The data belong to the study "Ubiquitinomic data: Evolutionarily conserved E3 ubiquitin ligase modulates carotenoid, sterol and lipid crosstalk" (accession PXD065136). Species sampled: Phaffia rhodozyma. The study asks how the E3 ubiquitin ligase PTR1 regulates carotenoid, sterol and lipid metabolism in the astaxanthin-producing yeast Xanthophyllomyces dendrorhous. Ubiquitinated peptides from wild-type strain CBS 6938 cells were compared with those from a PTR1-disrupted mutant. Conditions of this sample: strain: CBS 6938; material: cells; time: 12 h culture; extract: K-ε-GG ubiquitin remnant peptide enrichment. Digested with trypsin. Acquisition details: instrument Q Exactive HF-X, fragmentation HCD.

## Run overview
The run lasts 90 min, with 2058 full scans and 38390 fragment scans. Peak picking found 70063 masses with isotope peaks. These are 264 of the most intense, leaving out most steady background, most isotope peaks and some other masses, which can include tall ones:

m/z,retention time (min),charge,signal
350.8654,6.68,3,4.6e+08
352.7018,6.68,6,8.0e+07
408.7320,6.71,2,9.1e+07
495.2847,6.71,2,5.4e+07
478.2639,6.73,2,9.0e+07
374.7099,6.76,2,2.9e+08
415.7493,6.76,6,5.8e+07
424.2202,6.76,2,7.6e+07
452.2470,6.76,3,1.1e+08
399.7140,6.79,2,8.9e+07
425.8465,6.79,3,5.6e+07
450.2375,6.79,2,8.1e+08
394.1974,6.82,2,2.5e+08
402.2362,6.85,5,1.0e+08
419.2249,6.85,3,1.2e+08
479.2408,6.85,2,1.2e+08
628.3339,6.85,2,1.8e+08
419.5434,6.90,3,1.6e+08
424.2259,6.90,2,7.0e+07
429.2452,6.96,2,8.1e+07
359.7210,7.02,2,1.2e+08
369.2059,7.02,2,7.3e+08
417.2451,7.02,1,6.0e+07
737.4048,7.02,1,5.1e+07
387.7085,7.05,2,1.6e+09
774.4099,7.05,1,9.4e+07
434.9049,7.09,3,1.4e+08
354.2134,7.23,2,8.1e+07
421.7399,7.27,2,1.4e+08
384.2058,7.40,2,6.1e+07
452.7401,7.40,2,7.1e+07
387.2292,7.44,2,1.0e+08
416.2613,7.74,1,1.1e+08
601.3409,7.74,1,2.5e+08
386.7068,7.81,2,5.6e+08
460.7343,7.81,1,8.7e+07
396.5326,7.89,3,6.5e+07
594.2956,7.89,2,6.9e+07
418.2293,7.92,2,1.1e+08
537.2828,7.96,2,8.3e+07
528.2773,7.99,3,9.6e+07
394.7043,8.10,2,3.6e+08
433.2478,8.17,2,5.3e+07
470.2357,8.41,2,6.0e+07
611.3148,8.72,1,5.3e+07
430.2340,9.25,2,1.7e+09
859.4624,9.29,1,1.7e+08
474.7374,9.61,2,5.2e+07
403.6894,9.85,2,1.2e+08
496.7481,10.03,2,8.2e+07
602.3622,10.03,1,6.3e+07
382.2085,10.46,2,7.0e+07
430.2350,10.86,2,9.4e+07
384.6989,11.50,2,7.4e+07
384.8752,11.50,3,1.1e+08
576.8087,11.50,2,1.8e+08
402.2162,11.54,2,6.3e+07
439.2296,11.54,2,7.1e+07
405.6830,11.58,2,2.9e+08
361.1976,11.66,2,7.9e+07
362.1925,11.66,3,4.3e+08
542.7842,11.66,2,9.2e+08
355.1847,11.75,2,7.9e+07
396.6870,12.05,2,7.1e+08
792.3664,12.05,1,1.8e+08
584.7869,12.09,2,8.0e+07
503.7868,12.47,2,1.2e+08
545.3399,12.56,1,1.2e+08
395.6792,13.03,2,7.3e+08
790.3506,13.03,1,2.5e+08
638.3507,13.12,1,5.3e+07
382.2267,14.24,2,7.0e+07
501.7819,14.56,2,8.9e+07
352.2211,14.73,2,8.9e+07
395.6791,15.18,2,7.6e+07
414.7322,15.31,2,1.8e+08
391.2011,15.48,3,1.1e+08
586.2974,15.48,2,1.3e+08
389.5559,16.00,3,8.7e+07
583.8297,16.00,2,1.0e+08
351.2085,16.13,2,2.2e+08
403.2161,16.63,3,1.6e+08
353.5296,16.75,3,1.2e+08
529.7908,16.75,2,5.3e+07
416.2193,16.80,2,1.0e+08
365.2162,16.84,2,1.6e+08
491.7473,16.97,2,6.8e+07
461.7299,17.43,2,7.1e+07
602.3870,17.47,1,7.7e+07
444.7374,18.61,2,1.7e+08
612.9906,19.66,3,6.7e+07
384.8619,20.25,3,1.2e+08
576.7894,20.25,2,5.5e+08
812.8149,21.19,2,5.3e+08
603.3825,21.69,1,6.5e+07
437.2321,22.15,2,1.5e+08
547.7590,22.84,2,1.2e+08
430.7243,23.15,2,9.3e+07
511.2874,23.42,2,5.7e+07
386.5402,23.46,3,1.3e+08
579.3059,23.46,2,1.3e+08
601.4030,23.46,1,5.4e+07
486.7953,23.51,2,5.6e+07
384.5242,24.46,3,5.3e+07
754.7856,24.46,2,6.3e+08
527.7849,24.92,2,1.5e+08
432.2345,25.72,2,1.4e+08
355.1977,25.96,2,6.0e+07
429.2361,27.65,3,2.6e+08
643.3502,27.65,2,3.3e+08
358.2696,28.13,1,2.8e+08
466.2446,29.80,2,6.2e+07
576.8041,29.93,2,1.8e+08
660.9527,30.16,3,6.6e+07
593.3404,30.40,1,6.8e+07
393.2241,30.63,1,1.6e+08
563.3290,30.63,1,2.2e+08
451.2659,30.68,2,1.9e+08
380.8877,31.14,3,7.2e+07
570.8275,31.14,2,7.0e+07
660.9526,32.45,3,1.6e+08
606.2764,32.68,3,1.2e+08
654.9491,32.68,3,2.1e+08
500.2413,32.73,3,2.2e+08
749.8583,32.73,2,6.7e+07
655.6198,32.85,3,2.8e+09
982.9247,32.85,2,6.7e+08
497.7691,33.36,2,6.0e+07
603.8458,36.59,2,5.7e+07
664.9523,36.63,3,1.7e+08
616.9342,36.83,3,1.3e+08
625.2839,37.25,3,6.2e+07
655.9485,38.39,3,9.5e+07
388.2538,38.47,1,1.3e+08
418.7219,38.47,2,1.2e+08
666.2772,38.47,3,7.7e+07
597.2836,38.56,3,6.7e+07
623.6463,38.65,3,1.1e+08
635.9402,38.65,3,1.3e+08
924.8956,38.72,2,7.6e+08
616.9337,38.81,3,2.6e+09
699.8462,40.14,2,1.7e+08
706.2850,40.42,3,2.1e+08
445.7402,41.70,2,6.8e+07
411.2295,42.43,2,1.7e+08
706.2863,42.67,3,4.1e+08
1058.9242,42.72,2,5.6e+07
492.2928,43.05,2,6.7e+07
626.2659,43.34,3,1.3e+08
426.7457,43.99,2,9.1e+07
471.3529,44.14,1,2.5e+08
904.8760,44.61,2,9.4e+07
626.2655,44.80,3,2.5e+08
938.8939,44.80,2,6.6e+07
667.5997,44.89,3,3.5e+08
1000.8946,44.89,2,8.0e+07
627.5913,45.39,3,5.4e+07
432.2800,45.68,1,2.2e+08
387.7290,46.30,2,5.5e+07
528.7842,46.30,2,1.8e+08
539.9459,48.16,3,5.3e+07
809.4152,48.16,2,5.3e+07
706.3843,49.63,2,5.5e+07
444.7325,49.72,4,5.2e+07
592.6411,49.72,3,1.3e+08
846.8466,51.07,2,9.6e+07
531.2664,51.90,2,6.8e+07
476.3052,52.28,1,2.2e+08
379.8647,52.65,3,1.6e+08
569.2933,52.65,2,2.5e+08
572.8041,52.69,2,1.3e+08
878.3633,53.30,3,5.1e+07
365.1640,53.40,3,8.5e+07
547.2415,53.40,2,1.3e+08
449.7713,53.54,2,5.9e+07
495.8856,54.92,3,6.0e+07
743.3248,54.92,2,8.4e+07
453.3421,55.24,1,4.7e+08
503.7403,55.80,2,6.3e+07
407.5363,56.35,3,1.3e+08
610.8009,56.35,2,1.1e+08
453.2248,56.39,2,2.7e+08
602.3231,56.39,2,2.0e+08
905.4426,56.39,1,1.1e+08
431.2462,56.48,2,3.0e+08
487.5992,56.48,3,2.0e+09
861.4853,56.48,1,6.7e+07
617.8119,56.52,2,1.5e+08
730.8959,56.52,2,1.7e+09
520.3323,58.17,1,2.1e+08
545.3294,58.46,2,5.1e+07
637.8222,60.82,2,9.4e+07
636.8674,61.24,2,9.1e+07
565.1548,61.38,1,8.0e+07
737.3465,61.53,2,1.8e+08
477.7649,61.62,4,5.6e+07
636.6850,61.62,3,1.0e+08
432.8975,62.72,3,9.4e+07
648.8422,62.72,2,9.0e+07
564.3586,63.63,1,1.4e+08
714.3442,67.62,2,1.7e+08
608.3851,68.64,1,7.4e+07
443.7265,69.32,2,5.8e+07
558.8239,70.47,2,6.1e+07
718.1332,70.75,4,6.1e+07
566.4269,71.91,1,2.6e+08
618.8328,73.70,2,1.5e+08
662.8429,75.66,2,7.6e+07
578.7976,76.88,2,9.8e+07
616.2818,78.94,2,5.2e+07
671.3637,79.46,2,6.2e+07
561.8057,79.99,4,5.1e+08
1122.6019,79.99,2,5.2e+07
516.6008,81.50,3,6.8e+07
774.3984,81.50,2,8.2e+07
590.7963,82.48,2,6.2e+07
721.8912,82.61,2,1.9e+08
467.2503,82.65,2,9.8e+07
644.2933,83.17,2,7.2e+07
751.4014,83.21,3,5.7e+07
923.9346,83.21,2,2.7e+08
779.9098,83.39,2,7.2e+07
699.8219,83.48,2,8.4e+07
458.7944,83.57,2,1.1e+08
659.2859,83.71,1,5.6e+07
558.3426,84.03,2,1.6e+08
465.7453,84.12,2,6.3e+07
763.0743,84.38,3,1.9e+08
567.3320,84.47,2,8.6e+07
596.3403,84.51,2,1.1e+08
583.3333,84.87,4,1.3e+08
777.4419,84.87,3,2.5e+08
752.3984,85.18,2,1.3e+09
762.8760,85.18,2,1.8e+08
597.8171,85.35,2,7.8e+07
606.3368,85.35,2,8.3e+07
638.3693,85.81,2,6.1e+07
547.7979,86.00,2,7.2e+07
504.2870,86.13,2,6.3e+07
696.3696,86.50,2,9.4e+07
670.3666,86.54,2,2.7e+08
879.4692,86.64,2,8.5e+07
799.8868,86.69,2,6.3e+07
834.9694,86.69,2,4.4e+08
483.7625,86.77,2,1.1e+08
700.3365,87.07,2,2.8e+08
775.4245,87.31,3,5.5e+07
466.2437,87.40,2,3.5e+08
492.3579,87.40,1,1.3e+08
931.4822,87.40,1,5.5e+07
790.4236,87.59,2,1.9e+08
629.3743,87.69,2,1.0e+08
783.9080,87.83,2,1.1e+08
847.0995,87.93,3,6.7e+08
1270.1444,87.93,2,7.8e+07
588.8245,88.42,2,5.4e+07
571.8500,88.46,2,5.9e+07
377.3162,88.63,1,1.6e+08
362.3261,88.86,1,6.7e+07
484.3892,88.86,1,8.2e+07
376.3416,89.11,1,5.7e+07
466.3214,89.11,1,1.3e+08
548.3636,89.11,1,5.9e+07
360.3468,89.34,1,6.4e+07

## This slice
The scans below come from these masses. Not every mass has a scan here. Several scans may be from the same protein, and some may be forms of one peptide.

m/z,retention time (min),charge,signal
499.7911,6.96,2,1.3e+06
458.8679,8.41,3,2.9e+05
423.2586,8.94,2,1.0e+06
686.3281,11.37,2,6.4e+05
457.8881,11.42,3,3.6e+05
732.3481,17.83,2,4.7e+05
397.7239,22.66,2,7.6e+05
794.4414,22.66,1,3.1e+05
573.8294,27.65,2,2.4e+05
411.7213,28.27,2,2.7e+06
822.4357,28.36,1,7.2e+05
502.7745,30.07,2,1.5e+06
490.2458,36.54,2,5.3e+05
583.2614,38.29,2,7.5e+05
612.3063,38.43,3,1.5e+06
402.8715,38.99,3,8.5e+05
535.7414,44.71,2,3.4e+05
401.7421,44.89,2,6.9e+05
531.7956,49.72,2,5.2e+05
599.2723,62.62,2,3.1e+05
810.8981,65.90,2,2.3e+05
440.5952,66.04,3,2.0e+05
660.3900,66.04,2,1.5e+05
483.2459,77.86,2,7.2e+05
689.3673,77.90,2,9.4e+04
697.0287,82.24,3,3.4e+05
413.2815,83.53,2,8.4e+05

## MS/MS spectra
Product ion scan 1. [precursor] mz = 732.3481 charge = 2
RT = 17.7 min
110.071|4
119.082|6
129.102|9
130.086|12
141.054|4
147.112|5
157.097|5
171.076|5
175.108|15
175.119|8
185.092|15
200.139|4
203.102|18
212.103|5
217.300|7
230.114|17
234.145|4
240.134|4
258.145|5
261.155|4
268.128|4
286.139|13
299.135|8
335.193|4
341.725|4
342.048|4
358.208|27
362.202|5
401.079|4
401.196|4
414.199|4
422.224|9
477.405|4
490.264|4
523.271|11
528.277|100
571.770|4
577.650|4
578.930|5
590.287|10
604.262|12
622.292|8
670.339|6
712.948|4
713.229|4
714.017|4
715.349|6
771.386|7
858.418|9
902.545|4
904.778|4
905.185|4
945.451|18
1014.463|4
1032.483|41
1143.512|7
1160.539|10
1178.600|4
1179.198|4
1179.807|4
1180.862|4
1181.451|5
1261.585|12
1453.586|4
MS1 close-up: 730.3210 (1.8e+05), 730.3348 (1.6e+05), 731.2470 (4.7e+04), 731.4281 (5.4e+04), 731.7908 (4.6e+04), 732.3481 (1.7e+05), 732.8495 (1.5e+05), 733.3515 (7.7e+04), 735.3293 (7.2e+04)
Peptide: TTTQSSSTFTSTSK, near certain
Interpreted peaks: 1032.483: y(10), 203.102: b(2), 945.451: y(9), 230.114: internal TQ, 185.092: b(2)-H2O, 175.108: a(2), 286.139: b(3)-H2O, 130.086: y(1)-NH3, 1261.585: y(12), 523.271: y(5), 1160.539: y(11), 858.418: y(8), 422.224: y(4), 129.102: y(1)-H2O, 622.292: y(12)-H2O++, 771.386: y(7), 1143.512: y(11)-NH3, 670.339: y(6), 147.112: y(1), 212.103: internal TQ-H2O, 571.770: y(11)-H2O++, 414.199: b(4)-H2O, 335.193: y(3), 1014.463: y(10)-H2O, 234.145: y(2)

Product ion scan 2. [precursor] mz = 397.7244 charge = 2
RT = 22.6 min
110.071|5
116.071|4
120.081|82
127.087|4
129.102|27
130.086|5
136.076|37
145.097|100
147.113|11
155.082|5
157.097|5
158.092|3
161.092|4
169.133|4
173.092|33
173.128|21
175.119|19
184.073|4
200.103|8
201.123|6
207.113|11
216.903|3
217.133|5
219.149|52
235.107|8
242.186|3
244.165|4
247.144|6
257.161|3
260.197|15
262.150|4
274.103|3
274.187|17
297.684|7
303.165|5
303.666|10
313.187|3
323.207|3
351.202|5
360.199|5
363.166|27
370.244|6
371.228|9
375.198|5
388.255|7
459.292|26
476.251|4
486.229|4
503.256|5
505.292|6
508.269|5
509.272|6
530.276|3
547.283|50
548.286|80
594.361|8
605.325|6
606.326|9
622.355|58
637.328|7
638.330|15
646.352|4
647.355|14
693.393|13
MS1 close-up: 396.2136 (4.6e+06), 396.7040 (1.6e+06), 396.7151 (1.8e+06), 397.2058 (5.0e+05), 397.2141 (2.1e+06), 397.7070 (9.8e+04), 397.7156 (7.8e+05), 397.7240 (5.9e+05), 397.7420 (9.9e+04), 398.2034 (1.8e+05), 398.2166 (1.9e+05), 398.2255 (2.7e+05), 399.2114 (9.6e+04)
Peptide: TAYAQLK, near certain
Interpreted peaks: 145.097: a(2), 622.355: y(5), 136.076: imm Y, 173.092: b(2), 363.166: internal YAQ, 129.102: y(1)-H2O, 459.292: y(4), 260.197: y(2), 693.393: y(6), 147.113: y(1), 371.228: y(3)-NH3, 388.255: y(3), 370.244: y(3)-H2O, 605.325: y(5)-NH3, 155.082: b(2)-H2O, 130.086: y(1)-NH3, 303.165: y(5)-NH3++, 476.251: internal YAQL, 242.186: y(2)-H2O, 313.187: internal AQL

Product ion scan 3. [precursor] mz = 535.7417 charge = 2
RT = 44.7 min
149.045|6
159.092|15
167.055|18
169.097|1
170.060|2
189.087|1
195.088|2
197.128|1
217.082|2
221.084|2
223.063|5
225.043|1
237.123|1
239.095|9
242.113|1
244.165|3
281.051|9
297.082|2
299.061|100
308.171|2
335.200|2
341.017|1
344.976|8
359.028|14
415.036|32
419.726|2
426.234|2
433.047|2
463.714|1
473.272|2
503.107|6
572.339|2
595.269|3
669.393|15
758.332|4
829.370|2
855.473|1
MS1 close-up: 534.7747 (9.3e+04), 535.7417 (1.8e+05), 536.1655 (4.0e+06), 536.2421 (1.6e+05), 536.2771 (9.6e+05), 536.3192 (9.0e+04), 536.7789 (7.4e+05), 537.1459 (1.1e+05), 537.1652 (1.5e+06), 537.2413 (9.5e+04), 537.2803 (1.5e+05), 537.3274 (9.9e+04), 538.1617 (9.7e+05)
Peptide: SGPAYSAMMR, very likely
Interpreted peaks: 758.332: y(6), 595.269: y(5), 829.370: y(7), 463.714: y(8)++, 242.113: b(3)
Probable co-eluting peptide: TDWPVTQPK [z=2] - 217.082: b(2), 244.165: y(2), 473.272: y(4), 572.339: y(5), 669.393: y(6), 855.473: y(7)

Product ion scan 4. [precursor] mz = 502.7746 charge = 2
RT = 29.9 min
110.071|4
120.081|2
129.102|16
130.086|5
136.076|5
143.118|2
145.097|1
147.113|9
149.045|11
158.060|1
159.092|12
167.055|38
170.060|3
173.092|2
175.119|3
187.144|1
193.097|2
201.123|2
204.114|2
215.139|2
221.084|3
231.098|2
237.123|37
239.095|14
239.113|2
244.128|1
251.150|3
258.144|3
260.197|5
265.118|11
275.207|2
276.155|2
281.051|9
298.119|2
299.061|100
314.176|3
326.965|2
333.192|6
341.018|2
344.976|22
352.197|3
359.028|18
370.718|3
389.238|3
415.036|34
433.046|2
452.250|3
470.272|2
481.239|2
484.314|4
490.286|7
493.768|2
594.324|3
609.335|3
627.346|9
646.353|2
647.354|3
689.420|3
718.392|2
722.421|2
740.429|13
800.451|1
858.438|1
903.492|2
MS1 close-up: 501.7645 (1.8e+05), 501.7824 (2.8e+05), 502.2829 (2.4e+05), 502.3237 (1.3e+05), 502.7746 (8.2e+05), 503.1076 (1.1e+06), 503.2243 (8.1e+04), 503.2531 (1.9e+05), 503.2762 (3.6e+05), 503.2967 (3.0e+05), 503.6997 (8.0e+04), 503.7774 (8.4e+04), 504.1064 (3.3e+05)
Peptide: TYLHTLEK, near certain
Interpreted peaks: 237.123: a(2), 129.102: y(1)-H2O, 740.429: y(6), 265.118: b(2), 627.346: y(5), 147.113: y(1), 490.286: y(4), 130.086: y(1)-NH3, 136.076: imm Y, 110.071: imm H, 609.335: y(5)-H2O, 352.197: internal LHT, 370.718: y(6)++, 314.176: y(5)++, 258.144: y(2)-H2O, 452.250: y(7)++, 389.238: y(3), 493.768: p-H2O++, 481.239: internal HTLE, 276.155: y(2), 722.421: y(6)-H2O, 903.492: y(7), 858.438: b(7)

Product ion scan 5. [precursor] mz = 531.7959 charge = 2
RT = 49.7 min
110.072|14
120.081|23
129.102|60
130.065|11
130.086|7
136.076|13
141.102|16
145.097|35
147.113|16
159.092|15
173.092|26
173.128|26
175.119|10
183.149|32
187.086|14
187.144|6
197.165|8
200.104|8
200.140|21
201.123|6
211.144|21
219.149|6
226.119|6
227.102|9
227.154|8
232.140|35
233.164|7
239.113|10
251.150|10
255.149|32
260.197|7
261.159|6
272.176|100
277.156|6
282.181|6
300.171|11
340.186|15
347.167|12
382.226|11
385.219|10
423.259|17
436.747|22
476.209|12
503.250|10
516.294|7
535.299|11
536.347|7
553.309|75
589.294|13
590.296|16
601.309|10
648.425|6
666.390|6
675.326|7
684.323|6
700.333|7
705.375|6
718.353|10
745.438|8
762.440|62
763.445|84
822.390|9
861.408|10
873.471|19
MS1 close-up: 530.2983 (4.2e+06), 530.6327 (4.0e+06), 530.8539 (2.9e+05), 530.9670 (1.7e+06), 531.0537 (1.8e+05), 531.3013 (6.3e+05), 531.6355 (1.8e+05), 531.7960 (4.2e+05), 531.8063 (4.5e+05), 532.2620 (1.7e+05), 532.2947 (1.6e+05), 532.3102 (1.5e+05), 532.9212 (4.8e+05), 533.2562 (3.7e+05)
Peptide: TAQPEIYLK, near certain
Interpreted peaks: 762.440: y(6), 129.102: y(1)-H2O, 145.097: a(2), 173.092: b(2), 436.747: y(7)-H2O++, 873.471: y(7)-NH3, 423.259: y(3), 147.113: y(1), 340.186: internal PEI, 136.076: imm Y, 503.250: internal PEIY, 536.347: y(4), 130.086: y(1)-NH3, 260.197: y(2)

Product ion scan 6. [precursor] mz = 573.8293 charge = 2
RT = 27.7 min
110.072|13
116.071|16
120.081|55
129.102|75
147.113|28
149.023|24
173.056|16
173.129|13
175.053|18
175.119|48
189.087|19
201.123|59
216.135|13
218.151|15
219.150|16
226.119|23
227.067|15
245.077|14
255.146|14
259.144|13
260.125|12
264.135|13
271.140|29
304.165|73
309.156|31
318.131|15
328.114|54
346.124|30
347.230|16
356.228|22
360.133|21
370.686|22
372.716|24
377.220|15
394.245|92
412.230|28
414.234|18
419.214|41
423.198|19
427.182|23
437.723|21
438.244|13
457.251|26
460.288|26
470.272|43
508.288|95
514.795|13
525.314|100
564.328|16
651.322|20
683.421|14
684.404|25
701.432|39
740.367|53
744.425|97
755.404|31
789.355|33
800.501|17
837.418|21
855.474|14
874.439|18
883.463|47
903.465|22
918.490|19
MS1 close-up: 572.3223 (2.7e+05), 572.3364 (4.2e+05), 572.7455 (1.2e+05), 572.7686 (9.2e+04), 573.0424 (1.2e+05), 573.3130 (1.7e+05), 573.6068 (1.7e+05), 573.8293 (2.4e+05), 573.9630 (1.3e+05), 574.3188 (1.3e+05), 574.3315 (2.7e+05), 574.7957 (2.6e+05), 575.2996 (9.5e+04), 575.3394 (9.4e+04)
Peptide: GVFVPTSKPSK, very likely
Interpreted peaks: 744.425: y(7), 129.102: a(2), 304.165: b(3), 120.081: imm F, 147.113: y(1), 372.716: y(7)++, 216.135: y(2)-H2O

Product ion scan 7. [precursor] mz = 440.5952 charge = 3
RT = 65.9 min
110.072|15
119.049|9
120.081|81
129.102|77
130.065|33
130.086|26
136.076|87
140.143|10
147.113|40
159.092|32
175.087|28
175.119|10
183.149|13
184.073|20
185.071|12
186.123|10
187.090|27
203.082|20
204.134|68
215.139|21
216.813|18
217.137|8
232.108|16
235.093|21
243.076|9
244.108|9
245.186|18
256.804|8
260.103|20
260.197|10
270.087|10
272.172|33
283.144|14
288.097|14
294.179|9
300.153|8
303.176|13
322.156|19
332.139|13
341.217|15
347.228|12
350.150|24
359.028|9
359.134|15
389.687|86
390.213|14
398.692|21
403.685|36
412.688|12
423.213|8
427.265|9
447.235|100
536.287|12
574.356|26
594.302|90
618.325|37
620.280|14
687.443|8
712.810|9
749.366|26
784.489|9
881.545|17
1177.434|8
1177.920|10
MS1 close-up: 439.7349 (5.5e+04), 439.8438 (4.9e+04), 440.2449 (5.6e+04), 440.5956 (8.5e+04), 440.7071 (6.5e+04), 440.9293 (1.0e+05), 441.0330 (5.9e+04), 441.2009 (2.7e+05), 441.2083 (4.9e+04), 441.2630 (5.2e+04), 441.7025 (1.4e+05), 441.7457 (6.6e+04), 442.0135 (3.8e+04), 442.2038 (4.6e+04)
Peptide: YFKPPIVQSLK, near certain
Interpreted peaks: 136.076: imm Y, 120.081: imm F, 129.102: y(1)-H2O, 147.113: y(1), 130.086: y(1)-NH3, 574.356: y(5), 881.545: y(8), 341.217: internal IVQ, 283.144: a(2), 347.228: y(3), 536.287: b(4), 260.197: y(2), 784.489: y(7), 687.443: y(6)

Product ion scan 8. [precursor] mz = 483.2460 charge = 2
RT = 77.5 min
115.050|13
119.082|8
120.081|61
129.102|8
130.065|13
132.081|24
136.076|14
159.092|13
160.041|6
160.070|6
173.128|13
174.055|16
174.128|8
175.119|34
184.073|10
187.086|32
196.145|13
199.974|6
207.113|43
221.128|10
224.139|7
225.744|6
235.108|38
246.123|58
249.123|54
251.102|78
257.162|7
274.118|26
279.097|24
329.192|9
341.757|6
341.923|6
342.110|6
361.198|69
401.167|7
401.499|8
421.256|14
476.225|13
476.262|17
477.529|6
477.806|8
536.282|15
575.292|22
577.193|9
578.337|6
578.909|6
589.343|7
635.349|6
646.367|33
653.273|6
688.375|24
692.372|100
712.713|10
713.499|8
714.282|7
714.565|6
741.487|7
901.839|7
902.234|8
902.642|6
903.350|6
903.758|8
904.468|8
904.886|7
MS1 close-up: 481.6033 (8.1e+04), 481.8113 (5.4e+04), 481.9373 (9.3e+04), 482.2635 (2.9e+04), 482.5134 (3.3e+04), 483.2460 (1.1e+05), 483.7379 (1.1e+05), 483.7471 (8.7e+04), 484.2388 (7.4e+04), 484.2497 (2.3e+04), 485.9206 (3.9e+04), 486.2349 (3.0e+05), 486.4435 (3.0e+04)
Peptide: SWGVDFVR, near certain
Interpreted peaks: 692.372: y(6), 120.081: imm F, 246.123: a(2), 175.119: y(1), 274.118: b(2), 536.282: y(4), 421.256: y(3), 159.092: imm W, 257.162: y(2)-NH3, 635.349: y(5)

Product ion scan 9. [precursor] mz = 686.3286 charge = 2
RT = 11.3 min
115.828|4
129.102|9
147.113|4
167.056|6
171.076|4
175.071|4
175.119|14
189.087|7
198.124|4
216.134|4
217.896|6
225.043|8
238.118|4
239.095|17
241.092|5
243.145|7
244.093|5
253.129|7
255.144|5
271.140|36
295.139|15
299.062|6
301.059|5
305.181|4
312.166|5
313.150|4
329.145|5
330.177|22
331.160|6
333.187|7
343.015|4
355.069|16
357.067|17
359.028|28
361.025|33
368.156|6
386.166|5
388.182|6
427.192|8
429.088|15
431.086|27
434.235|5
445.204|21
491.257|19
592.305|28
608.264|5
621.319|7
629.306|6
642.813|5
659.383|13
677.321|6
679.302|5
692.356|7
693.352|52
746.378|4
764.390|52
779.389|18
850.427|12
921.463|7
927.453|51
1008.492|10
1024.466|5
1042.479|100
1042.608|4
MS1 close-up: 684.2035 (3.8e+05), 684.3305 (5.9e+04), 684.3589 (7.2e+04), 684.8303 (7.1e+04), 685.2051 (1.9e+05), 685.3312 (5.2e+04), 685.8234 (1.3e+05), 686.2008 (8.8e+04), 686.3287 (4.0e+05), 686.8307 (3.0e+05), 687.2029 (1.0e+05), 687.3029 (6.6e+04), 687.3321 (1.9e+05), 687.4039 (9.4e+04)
Peptide: SK[GG]DYATTGTSAR, near certain
Interpreted peaks: 1042.479: y(10), 764.390: y(8), 693.352: y(7), 927.453: y(9), 592.305: y(6), 330.177: b(2), 445.204: b(3), 491.257: y(5), 175.119: y(1), 427.192: b(3)-H2O, 333.187: y(3), 189.087: internal TS, 677.321: p-H2O++, 331.160: internal ATTG, 1024.466: y(10)-H2O, 312.166: b(2)-H2O, 608.264: b(4), 642.813: y(11)++, 679.302: b(5), 434.235: y(4), 313.150: b(2)-NH3, 171.076: internal TS-H2O, 746.378: y(8)-H2O

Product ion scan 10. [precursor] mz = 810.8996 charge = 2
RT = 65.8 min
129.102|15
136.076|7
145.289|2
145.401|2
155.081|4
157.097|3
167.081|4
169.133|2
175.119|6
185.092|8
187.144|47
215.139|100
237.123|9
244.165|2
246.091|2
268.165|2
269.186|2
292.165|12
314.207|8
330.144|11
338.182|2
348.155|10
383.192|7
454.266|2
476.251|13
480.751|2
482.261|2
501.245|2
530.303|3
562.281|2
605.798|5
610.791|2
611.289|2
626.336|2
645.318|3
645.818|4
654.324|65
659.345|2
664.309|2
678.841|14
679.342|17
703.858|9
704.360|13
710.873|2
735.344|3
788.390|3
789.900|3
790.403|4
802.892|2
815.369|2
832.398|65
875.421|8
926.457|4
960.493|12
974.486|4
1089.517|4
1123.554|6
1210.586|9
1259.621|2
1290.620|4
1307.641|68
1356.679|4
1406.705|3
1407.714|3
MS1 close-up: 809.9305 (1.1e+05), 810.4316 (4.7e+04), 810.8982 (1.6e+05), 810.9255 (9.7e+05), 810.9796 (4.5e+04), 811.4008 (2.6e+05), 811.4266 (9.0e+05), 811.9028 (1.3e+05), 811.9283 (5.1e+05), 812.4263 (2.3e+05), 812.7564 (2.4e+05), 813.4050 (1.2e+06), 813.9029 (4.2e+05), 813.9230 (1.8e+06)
Peptide: TYPGLDVSEEAGQVR, very likely
Interpreted peaks: 679.342: y(13)++ 13C, 678.841: y(13)++, 237.123: a(2), 875.421: y(8), 136.076: imm Y, 175.119: y(1), 1089.517: y(10), 974.486: y(9), 1356.679: y(13), 788.390: y(7), 530.303: y(5), 1259.621: y(12), 659.345: y(6)

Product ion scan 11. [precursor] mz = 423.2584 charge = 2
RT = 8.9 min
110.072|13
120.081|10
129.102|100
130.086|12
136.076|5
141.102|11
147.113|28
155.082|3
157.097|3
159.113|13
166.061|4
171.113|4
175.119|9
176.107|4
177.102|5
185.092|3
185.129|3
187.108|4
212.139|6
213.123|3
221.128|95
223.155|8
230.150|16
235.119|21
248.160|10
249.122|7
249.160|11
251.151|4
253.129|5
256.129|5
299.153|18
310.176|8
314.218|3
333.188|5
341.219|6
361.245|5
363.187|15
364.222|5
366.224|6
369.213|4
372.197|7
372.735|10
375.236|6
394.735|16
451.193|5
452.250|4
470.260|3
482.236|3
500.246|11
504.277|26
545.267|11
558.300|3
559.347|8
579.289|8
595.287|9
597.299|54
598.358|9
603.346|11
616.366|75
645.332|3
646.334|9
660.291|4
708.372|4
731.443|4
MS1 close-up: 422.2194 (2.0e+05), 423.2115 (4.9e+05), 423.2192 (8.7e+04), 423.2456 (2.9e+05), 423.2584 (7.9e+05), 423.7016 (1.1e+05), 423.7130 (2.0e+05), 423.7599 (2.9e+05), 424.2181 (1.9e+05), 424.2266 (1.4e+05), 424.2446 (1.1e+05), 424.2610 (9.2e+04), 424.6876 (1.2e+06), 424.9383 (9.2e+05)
Peptide: TKGPTLTK, near certain
Interpreted peaks: 129.102: y(1)-H2O, 616.366: y(6), 147.113: y(1), 230.150: b(2), 130.086: y(1)-NH3, 248.160: y(2), 372.735: y(7)++, 598.358: b(6), 559.347: y(5), 212.139: b(2)-H2O, 364.222: y(7)-NH3++, 361.245: y(3), 256.129: internal GPT, 369.213: internal GPTL, 213.123: b(2)-NH3

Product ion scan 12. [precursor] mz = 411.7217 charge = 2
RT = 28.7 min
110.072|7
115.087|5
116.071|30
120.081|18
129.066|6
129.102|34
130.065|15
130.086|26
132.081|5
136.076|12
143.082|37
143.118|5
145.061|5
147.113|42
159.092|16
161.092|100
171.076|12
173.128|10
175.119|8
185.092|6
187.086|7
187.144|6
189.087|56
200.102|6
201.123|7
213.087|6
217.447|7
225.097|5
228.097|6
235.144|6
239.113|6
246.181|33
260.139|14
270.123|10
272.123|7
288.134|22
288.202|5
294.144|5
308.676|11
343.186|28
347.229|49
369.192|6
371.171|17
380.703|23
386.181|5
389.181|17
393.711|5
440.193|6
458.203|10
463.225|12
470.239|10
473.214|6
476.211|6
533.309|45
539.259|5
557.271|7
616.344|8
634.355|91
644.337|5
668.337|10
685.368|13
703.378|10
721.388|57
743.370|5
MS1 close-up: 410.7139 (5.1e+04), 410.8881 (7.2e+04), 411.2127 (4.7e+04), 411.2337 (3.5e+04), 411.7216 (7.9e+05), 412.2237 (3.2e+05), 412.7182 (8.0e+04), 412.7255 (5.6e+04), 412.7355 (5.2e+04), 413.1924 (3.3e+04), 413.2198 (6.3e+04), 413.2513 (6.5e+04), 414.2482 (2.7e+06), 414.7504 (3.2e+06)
Peptide: TSTWTVK, near certain
Interpreted peaks: 161.092: a(2), 634.355: y(5), 721.388: y(6), 189.087: b(2), 347.229: y(3), 533.309: y(4), 147.113: y(1), 129.102: y(1)-H2O, 246.181: y(2), 130.086: y(1)-NH3, 288.134: internal TW, 371.171: internal TWT-H2O, 389.181: internal TWT, 159.092: imm W, 260.139: internal TW-CO, 171.076: b(2)-H2O, 308.676: y(5)-H2O++, 458.203: b(4)-H2O, 270.123: internal TW-H2O, 703.378: y(6)-H2O, 173.128: internal TV-CO, 616.344: y(5)-H2O, 272.123: b(3)-H2O, 201.123: internal TV, 476.211: b(4)

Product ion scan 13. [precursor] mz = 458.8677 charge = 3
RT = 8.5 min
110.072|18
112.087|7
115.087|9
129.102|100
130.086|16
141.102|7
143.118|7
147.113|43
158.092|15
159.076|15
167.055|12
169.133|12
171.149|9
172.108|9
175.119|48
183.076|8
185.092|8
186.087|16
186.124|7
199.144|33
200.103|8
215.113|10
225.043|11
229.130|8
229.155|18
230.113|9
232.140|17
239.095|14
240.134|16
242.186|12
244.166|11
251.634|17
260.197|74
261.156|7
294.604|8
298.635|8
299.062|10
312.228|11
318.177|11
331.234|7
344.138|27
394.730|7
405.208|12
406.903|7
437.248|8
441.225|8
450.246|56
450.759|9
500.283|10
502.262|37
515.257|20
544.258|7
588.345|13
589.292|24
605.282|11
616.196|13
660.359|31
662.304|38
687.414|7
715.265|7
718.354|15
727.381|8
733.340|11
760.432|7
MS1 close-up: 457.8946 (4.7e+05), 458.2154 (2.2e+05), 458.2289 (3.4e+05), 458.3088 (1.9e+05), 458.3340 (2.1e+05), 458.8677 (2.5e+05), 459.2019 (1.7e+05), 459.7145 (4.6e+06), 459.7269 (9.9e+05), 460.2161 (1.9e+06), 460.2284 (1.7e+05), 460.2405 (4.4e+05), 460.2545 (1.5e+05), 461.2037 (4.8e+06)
Peptide: SAHC[Carbamidomethyl]C[Carbamidomethyl]VASPSGGGK, near certain
Interpreted peaks: 129.102: y(1)-H2O, 147.113: y(1), 502.262: y(6), 589.292: y(7), 110.072: imm H, 251.634: y(6)++, 130.086: y(1)-NH3, 159.076: b(2), 616.196: b(5), 405.208: y(5), 318.177: y(4), 186.124: y(2)-H2O, 715.265: b(6), 261.156: y(3)
Probable co-eluting peptide: GGAAGGGMAGGR [z=2] - 175.119: y(1), 186.087: b(3), 232.140: y(2), 605.282: y(7), 662.304: y(8), 733.340: y(9)

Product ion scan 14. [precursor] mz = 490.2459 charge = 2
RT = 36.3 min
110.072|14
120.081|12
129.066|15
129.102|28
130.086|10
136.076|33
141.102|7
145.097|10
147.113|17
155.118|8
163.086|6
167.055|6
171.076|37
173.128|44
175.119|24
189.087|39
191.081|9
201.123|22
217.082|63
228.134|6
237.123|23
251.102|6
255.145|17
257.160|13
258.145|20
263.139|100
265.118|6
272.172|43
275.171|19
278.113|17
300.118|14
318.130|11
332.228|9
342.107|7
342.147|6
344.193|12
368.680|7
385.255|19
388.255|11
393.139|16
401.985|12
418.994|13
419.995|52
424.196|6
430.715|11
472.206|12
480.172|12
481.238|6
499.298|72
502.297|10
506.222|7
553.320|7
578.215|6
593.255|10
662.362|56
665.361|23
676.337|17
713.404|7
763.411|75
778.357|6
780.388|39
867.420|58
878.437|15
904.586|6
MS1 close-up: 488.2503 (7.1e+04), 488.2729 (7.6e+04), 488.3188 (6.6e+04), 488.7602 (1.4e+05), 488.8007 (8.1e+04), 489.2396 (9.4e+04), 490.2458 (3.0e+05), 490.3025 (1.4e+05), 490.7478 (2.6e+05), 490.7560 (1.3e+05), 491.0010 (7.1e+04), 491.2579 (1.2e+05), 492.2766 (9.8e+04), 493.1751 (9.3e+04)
Peptide: TDTYNLPR, near certain
Interpreted peaks: 763.411: y(6), 499.298: y(4), 217.082: b(2), 662.362: y(5), 272.172: y(2), 189.087: a(2), 136.076: imm Y, 175.119: y(1), 385.255: y(3), 255.145: y(2)-NH3, 878.437: y(7), 300.118: b(3)-H2O, 430.715: y(7)-H2O++, 318.130: b(3), 578.215: b(5)-NH3, 481.238: p-H2O++

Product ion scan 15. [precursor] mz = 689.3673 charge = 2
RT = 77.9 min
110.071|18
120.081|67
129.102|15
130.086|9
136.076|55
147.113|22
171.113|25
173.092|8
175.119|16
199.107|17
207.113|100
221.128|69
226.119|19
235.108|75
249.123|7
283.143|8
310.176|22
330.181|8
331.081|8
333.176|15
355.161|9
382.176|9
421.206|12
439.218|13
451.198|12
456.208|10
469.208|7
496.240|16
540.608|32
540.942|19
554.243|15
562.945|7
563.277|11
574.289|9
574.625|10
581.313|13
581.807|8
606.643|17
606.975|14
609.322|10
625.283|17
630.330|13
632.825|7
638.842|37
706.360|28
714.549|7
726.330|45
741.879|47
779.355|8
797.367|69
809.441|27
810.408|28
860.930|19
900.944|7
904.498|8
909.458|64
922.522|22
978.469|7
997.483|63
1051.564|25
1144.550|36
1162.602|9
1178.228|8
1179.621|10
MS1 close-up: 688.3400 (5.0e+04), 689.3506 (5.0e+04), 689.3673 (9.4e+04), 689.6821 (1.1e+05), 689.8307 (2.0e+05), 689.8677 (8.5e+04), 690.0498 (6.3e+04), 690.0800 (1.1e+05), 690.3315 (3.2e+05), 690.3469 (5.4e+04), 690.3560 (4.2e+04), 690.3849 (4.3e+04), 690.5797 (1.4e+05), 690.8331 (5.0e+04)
Peptide: TPQELSLLYGEK, near certain
Interpreted peaks: 136.076: imm Y, 638.842: y(11)++, 809.441: y(7), 171.113: a(2), 1051.564: y(9), 922.522: y(8), 147.113: y(1), 199.107: b(2), 496.240: y(4), 129.102: y(1)-H2O, 333.176: y(3), 630.330: y(11)-NH3++, 581.313: y(10)-H2O++, 456.208: b(4), 1179.621: y(10), 609.322: y(5), 355.161: internal PQE, 1162.602: y(10)-NH3, 130.086: y(1)-NH3, 581.807: y(10)-NH3++
Probable co-eluting peptide: AYFSLATADEYK [z=2] - 235.108: b(2), 310.176: y(2), 382.176: b(3), 439.218: y(3), 469.208: b(4), 554.243: y(4), 625.283: y(5), 726.330: y(6), 797.367: y(7), 997.483: y(9), 1144.550: y(10)

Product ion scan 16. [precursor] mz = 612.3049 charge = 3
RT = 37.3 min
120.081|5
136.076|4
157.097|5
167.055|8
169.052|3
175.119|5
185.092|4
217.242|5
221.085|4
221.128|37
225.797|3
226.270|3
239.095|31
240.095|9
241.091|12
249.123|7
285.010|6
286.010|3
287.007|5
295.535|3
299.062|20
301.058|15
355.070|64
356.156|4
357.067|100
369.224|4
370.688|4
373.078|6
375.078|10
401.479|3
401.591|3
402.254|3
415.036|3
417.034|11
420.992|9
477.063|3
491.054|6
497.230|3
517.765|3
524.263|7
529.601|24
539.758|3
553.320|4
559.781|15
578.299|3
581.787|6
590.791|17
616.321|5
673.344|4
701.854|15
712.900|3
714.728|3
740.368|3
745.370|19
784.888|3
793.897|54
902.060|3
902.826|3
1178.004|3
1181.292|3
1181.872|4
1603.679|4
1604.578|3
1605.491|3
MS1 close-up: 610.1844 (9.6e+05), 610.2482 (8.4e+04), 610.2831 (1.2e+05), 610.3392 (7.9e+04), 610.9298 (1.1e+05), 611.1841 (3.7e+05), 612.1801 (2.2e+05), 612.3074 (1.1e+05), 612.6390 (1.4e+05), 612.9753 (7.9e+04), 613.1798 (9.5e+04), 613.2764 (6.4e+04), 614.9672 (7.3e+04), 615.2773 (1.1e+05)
Peptide: TFPSGNIASSSSSSRPPR, near certain
Interpreted peaks: 793.897: y(16)++, 221.128: a(2), 529.601: y(16)+++, 745.370: y(15)++, 701.854: y(14)++, 559.781: y(11)++, 249.123: b(2), 524.263: y(10)++, 175.119: y(1), 120.081: imm F, 616.321: y(12)++, 369.224: y(3), 673.344: y(13)++, 356.156: internal PSGN, 784.888: y(16)-H2O++

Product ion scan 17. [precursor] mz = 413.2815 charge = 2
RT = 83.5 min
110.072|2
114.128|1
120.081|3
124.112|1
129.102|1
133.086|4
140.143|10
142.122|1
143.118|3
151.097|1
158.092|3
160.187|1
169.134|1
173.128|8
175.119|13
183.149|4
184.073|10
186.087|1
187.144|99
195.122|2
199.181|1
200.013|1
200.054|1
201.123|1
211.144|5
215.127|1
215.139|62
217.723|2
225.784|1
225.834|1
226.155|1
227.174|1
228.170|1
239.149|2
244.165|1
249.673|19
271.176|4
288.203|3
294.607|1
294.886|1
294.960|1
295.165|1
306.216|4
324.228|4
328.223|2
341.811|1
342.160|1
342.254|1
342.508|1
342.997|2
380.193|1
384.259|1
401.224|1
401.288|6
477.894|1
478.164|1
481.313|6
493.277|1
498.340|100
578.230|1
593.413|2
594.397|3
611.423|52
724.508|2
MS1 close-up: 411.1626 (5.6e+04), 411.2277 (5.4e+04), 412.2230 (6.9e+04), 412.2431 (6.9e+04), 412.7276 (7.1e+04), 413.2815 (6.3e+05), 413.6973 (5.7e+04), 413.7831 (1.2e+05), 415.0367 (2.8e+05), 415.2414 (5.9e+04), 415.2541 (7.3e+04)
Peptide: TLLPLLR, near certain
Interpreted peaks: 498.340: y(4), 187.144: a(2), 215.139: b(2), 611.423: y(5), 249.673: y(4)++, 175.119: y(1), 481.313: y(4)-NH3, 401.288: y(3), 211.144: internal LP, 183.149: internal LP-CO, 324.228: internal LLP, 271.176: y(2)-NH3, 306.216: y(5)++, 158.092: y(1)-NH3, 594.397: y(5)-NH3, 288.203: y(2), 724.508: y(6), 328.223: b(3), 199.181: internal LL-CO, 384.259: y(3)-NH3, 227.174: internal LL

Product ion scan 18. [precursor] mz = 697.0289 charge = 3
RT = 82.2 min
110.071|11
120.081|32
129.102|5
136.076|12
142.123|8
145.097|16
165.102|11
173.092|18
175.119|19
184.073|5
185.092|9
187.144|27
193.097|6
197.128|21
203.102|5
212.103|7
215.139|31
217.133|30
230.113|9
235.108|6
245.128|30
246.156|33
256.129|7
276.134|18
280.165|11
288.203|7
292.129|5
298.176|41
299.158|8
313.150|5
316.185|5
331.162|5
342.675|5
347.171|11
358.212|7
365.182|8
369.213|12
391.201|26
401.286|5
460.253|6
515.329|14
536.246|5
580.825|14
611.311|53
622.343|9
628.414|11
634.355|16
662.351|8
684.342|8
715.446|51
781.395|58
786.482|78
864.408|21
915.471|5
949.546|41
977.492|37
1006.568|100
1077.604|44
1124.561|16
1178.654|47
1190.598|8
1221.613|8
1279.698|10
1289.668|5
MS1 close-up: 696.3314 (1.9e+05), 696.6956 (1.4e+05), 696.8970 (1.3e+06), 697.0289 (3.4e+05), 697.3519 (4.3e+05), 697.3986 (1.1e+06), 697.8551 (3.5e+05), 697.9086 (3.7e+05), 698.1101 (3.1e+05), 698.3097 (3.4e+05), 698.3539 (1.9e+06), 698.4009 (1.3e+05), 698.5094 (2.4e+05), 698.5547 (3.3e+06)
Peptide: FQALLHSYFTVPSHVDAR with an M+1 precursor, very likely
Interpreted peaks: 781.395: y(7), 298.176: internal TVP, 246.156: y(2), 120.081: imm F, 391.201: y(7)++, 175.119: y(1), 276.134: b(2), 136.076: imm Y, 110.071: imm H, 280.165: internal TVP-H2O, 347.171: b(3), 299.158: y(5)++, 684.342: y(6), 1190.598: b(10)-H2O, 460.253: b(4), 342.675: y(6)++, 536.246: internal PSHVD, 1289.668: b(11)-H2O

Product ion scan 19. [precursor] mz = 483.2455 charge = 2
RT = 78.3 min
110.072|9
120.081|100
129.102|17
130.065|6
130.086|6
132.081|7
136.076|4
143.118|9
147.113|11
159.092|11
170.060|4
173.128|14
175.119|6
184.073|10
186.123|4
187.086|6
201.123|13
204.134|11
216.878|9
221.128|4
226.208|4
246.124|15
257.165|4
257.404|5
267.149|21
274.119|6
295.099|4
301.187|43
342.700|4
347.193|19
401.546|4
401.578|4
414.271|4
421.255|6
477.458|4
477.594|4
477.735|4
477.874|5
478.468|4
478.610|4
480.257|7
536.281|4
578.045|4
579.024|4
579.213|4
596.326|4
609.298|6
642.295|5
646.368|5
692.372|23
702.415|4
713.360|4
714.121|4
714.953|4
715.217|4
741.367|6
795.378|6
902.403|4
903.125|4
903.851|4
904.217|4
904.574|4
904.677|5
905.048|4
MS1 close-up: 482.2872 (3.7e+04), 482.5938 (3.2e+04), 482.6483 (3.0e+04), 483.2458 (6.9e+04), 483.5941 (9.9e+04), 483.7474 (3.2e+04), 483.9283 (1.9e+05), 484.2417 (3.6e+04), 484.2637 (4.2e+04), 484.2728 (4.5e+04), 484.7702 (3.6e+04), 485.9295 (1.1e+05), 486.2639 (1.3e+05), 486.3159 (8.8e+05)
Same precursor as scan 8. The peaks in common include that scan's b(2), y(1), y(3), y(4) and y(6).
Peptide: SWGVDFVR, very likely
Interpreted peaks: 120.081: imm F, 692.372: y(6), 246.124: a(2), 159.092: imm W, 175.119: y(1), 274.119: b(2), 421.255: y(3), 536.281: y(4)

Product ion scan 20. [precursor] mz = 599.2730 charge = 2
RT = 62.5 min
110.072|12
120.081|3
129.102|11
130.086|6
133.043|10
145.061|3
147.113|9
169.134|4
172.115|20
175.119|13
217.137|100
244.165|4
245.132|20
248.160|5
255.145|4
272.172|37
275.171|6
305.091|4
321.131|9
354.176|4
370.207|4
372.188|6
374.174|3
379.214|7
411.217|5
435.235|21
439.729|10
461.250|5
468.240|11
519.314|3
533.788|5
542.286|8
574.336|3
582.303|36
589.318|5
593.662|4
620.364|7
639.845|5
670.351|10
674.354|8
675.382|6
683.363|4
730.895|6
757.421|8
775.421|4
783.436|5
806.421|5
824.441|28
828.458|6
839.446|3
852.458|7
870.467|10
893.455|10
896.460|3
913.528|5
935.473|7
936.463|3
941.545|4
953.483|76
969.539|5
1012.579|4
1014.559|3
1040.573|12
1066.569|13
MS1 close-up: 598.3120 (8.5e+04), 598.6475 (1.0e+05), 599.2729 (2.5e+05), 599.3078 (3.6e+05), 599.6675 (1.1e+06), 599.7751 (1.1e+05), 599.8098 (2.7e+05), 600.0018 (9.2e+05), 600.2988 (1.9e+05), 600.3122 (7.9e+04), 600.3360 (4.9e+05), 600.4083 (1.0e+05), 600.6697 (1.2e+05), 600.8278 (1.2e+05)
Peptide: SGC[Carbamidomethyl]SMTLWGAK, very likely
Interpreted peaks: 129.102: y(1)-H2O, 893.455: y(8), 133.043: imm C(cam), 147.113: y(1), 130.086: y(1)-NH3, 675.382: y(6), 275.171: y(3), 806.421: y(7), 461.250: y(4), 305.091: b(3), 145.061: b(2), 574.336: y(5)

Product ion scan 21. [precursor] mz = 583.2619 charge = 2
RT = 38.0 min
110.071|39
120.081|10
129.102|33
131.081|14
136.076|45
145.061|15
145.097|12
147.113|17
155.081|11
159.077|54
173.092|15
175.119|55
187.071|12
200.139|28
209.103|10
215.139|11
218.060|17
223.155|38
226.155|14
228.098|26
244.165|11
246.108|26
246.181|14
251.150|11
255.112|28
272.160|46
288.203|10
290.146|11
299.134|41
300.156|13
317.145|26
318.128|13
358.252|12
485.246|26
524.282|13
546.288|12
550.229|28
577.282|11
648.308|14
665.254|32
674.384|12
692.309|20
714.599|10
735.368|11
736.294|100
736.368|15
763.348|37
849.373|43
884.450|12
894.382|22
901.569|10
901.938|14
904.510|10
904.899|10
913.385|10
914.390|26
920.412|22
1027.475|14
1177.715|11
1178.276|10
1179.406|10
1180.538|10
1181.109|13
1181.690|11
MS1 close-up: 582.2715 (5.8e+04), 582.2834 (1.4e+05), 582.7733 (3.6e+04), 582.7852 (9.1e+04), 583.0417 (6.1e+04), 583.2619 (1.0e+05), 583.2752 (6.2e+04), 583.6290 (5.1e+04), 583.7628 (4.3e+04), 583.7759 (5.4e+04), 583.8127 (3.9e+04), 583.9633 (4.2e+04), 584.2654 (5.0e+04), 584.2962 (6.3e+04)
Peptide: TGSAIADMEDR, near certain
Interpreted peaks: 736.294: y(6), 175.119: y(1), 159.077: b(2), 272.160: internal SAI, 849.373: y(7), 299.134: b(4)-H2O, 665.254: y(5), 550.229: y(4), 228.098: b(3)-H2O, 317.145: b(4), 246.108: b(3), 920.412: y(8), 131.081: a(2), 300.156: internal IAD, 290.146: y(2)

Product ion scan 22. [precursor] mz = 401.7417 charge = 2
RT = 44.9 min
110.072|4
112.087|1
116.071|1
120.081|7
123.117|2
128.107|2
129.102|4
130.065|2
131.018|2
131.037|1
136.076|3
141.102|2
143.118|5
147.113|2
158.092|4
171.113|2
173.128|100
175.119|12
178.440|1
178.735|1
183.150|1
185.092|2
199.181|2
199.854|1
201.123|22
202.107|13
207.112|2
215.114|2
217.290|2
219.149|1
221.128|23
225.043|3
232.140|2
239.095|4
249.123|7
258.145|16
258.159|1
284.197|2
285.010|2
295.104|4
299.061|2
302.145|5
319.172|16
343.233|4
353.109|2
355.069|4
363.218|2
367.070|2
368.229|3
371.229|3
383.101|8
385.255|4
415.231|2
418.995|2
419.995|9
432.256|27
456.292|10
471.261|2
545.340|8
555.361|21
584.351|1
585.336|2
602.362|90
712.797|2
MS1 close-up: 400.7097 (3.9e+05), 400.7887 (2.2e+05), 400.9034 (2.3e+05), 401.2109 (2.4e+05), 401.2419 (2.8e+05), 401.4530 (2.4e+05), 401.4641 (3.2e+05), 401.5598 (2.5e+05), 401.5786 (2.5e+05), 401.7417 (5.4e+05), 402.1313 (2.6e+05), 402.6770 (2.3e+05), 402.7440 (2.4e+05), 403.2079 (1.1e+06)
Peptide: SLGIKER, toss-up
Interpreted peaks: 173.128: a(2), 602.362: y(5), 432.256: y(3), 201.123: b(2), 258.145: b(3), 175.119: y(1), 545.340: y(4), 143.118: internal LG-CO, 158.092: y(1)-NH3, 343.233: a(4), 371.229: b(4), 171.113: internal LG, 585.336: y(5)-NH3, 284.197: internal LGI, 415.231: y(3)-NH3, 584.351: y(5)-H2O, 112.087: imm R-NH3

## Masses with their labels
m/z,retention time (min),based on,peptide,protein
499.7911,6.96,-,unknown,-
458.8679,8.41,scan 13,SAHC[Carbamidomethyl]C[Carbamidomethyl]VASPSGGGK,Alpha-mannosidase (A0A0F7SV05)
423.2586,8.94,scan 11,TKGPTLTK,Alpha-mannosidase (A0A0F7SV05)
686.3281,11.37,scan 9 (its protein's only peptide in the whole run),SK[GG]DYATTGTSAR,Predicted mechanosensitive ion channel (A0A0F7SUX1) (rests on one peptide)
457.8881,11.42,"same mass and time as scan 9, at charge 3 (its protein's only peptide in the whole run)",SK[GG]DYATTGTSAR,Predicted mechanosensitive ion channel (A0A0F7SUX1) (rests on one peptide)
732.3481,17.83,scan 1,TTTQSSSTFTSTSK,MADS box transcription factor (A0A0F7SU27)
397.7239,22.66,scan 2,TAYAQLK,MADS box transcription factor (A0A0F7SU27)
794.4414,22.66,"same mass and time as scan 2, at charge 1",TAYAQLK,MADS box transcription factor (A0A0F7SU27)
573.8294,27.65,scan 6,GVFVPTSKPSK,MADS box transcription factor (A0A0F7SU27)
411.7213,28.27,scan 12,TSTWTVK,Glucose-6-phosphate 1-epimerase (A0A0F7SFM6)
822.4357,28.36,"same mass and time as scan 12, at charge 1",TSTWTVK,Glucose-6-phosphate 1-epimerase (A0A0F7SFM6)
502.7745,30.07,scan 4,TYLHTLEK,MADS box transcription factor (A0A0F7SU27)
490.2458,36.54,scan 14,TDTYNLPR,Predicted dehydrogenase (A0A0F7SJL0)
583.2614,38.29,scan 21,TGSAIADMEDR,Glucose-6-phosphate 1-epimerase (A0A0F7SFM6)
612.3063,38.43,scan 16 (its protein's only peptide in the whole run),TFPSGNIASSSSSSRPPR,Golgi apparatus membrane protein TVP23 (A0A0F7SRS7) (rests on one peptide)
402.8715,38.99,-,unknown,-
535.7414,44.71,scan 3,SGPAYSAMMR,Transcription initiation factor IIF subunit beta (A0A0F7SQK5)
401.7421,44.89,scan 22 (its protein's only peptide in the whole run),SLGIKER (uncertain),"Uncharacterized protein (A0A0F7ST75), if the peptide is right (rests on one peptide)"
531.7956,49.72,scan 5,TAQPEIYLK,Transcription initiation factor IIF subunit beta (A0A0F7SQK5)
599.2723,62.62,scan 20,SGC[Carbamidomethyl]SMTLWGAK,Alpha-mannosidase (A0A0F7SV05)
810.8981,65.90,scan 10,TYPGLDVSEEAGQVR,MADS box transcription factor (A0A0F7SU27)
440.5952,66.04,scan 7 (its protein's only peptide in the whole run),YFKPPIVQSLK,Peptidyl-prolyl cis-trans isomerase (A0A0F7SPP4) (rests on one peptide)
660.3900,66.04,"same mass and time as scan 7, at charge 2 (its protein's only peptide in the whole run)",YFKPPIVQSLK,Peptidyl-prolyl cis-trans isomerase (A0A0F7SPP4) (rests on one peptide)
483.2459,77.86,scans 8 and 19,SWGVDFVR,Predicted dehydrogenase (A0A0F7SJL0)
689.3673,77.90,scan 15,TPQELSLLYGEK,Glucose-6-phosphate 1-epimerase (A0A0F7SFM6)
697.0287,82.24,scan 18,FQALLHSYFTVPSHVDAR with an M+1 precursor,Glucose-6-phosphate 1-epimerase (A0A0F7SFM6)
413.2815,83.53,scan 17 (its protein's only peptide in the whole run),TLLPLLR,ubiquitinyl hydrolase 1 (A0A0F7SSG6) (rests on one peptide)

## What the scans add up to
- Scans 1, 2, 4, 6 and 10: 5 peptides of MADS box transcription factor (A0A0F7SU27, Phaffia rhodozyma). These scans cover residues 307-313, 370-384, 396-403, 790-800 and 831-844 of its 1069 residues.
- Scans 3 and 5: 2 peptides of Transcription initiation factor IIF subunit beta (A0A0F7SQK5, Phaffia rhodozyma). These scans cover residues 152-161 and 255-263 of its 354 residues.
- Scans 8, 14 and 19: 2 peptides of Predicted dehydrogenase (A0A0F7SJL0, Phaffia rhodozyma). These scans cover residues 121-128 and 185-192 of its 352 residues.
- Scans 11, 13 and 20: 3 peptides of Alpha-mannosidase (A0A0F7SV05, Phaffia rhodozyma). These scans cover residues 1129-1136, 1262-1275 and 1440-1450 of its 1812 residues.
- Scans 12, 15, 18 and 21: 4 peptides of Glucose-6-phosphate 1-epimerase (A0A0F7SFM6, Phaffia rhodozyma). These scans cover residues 90-96, 155-172, 211-222 and 246-256 of its 290 residues.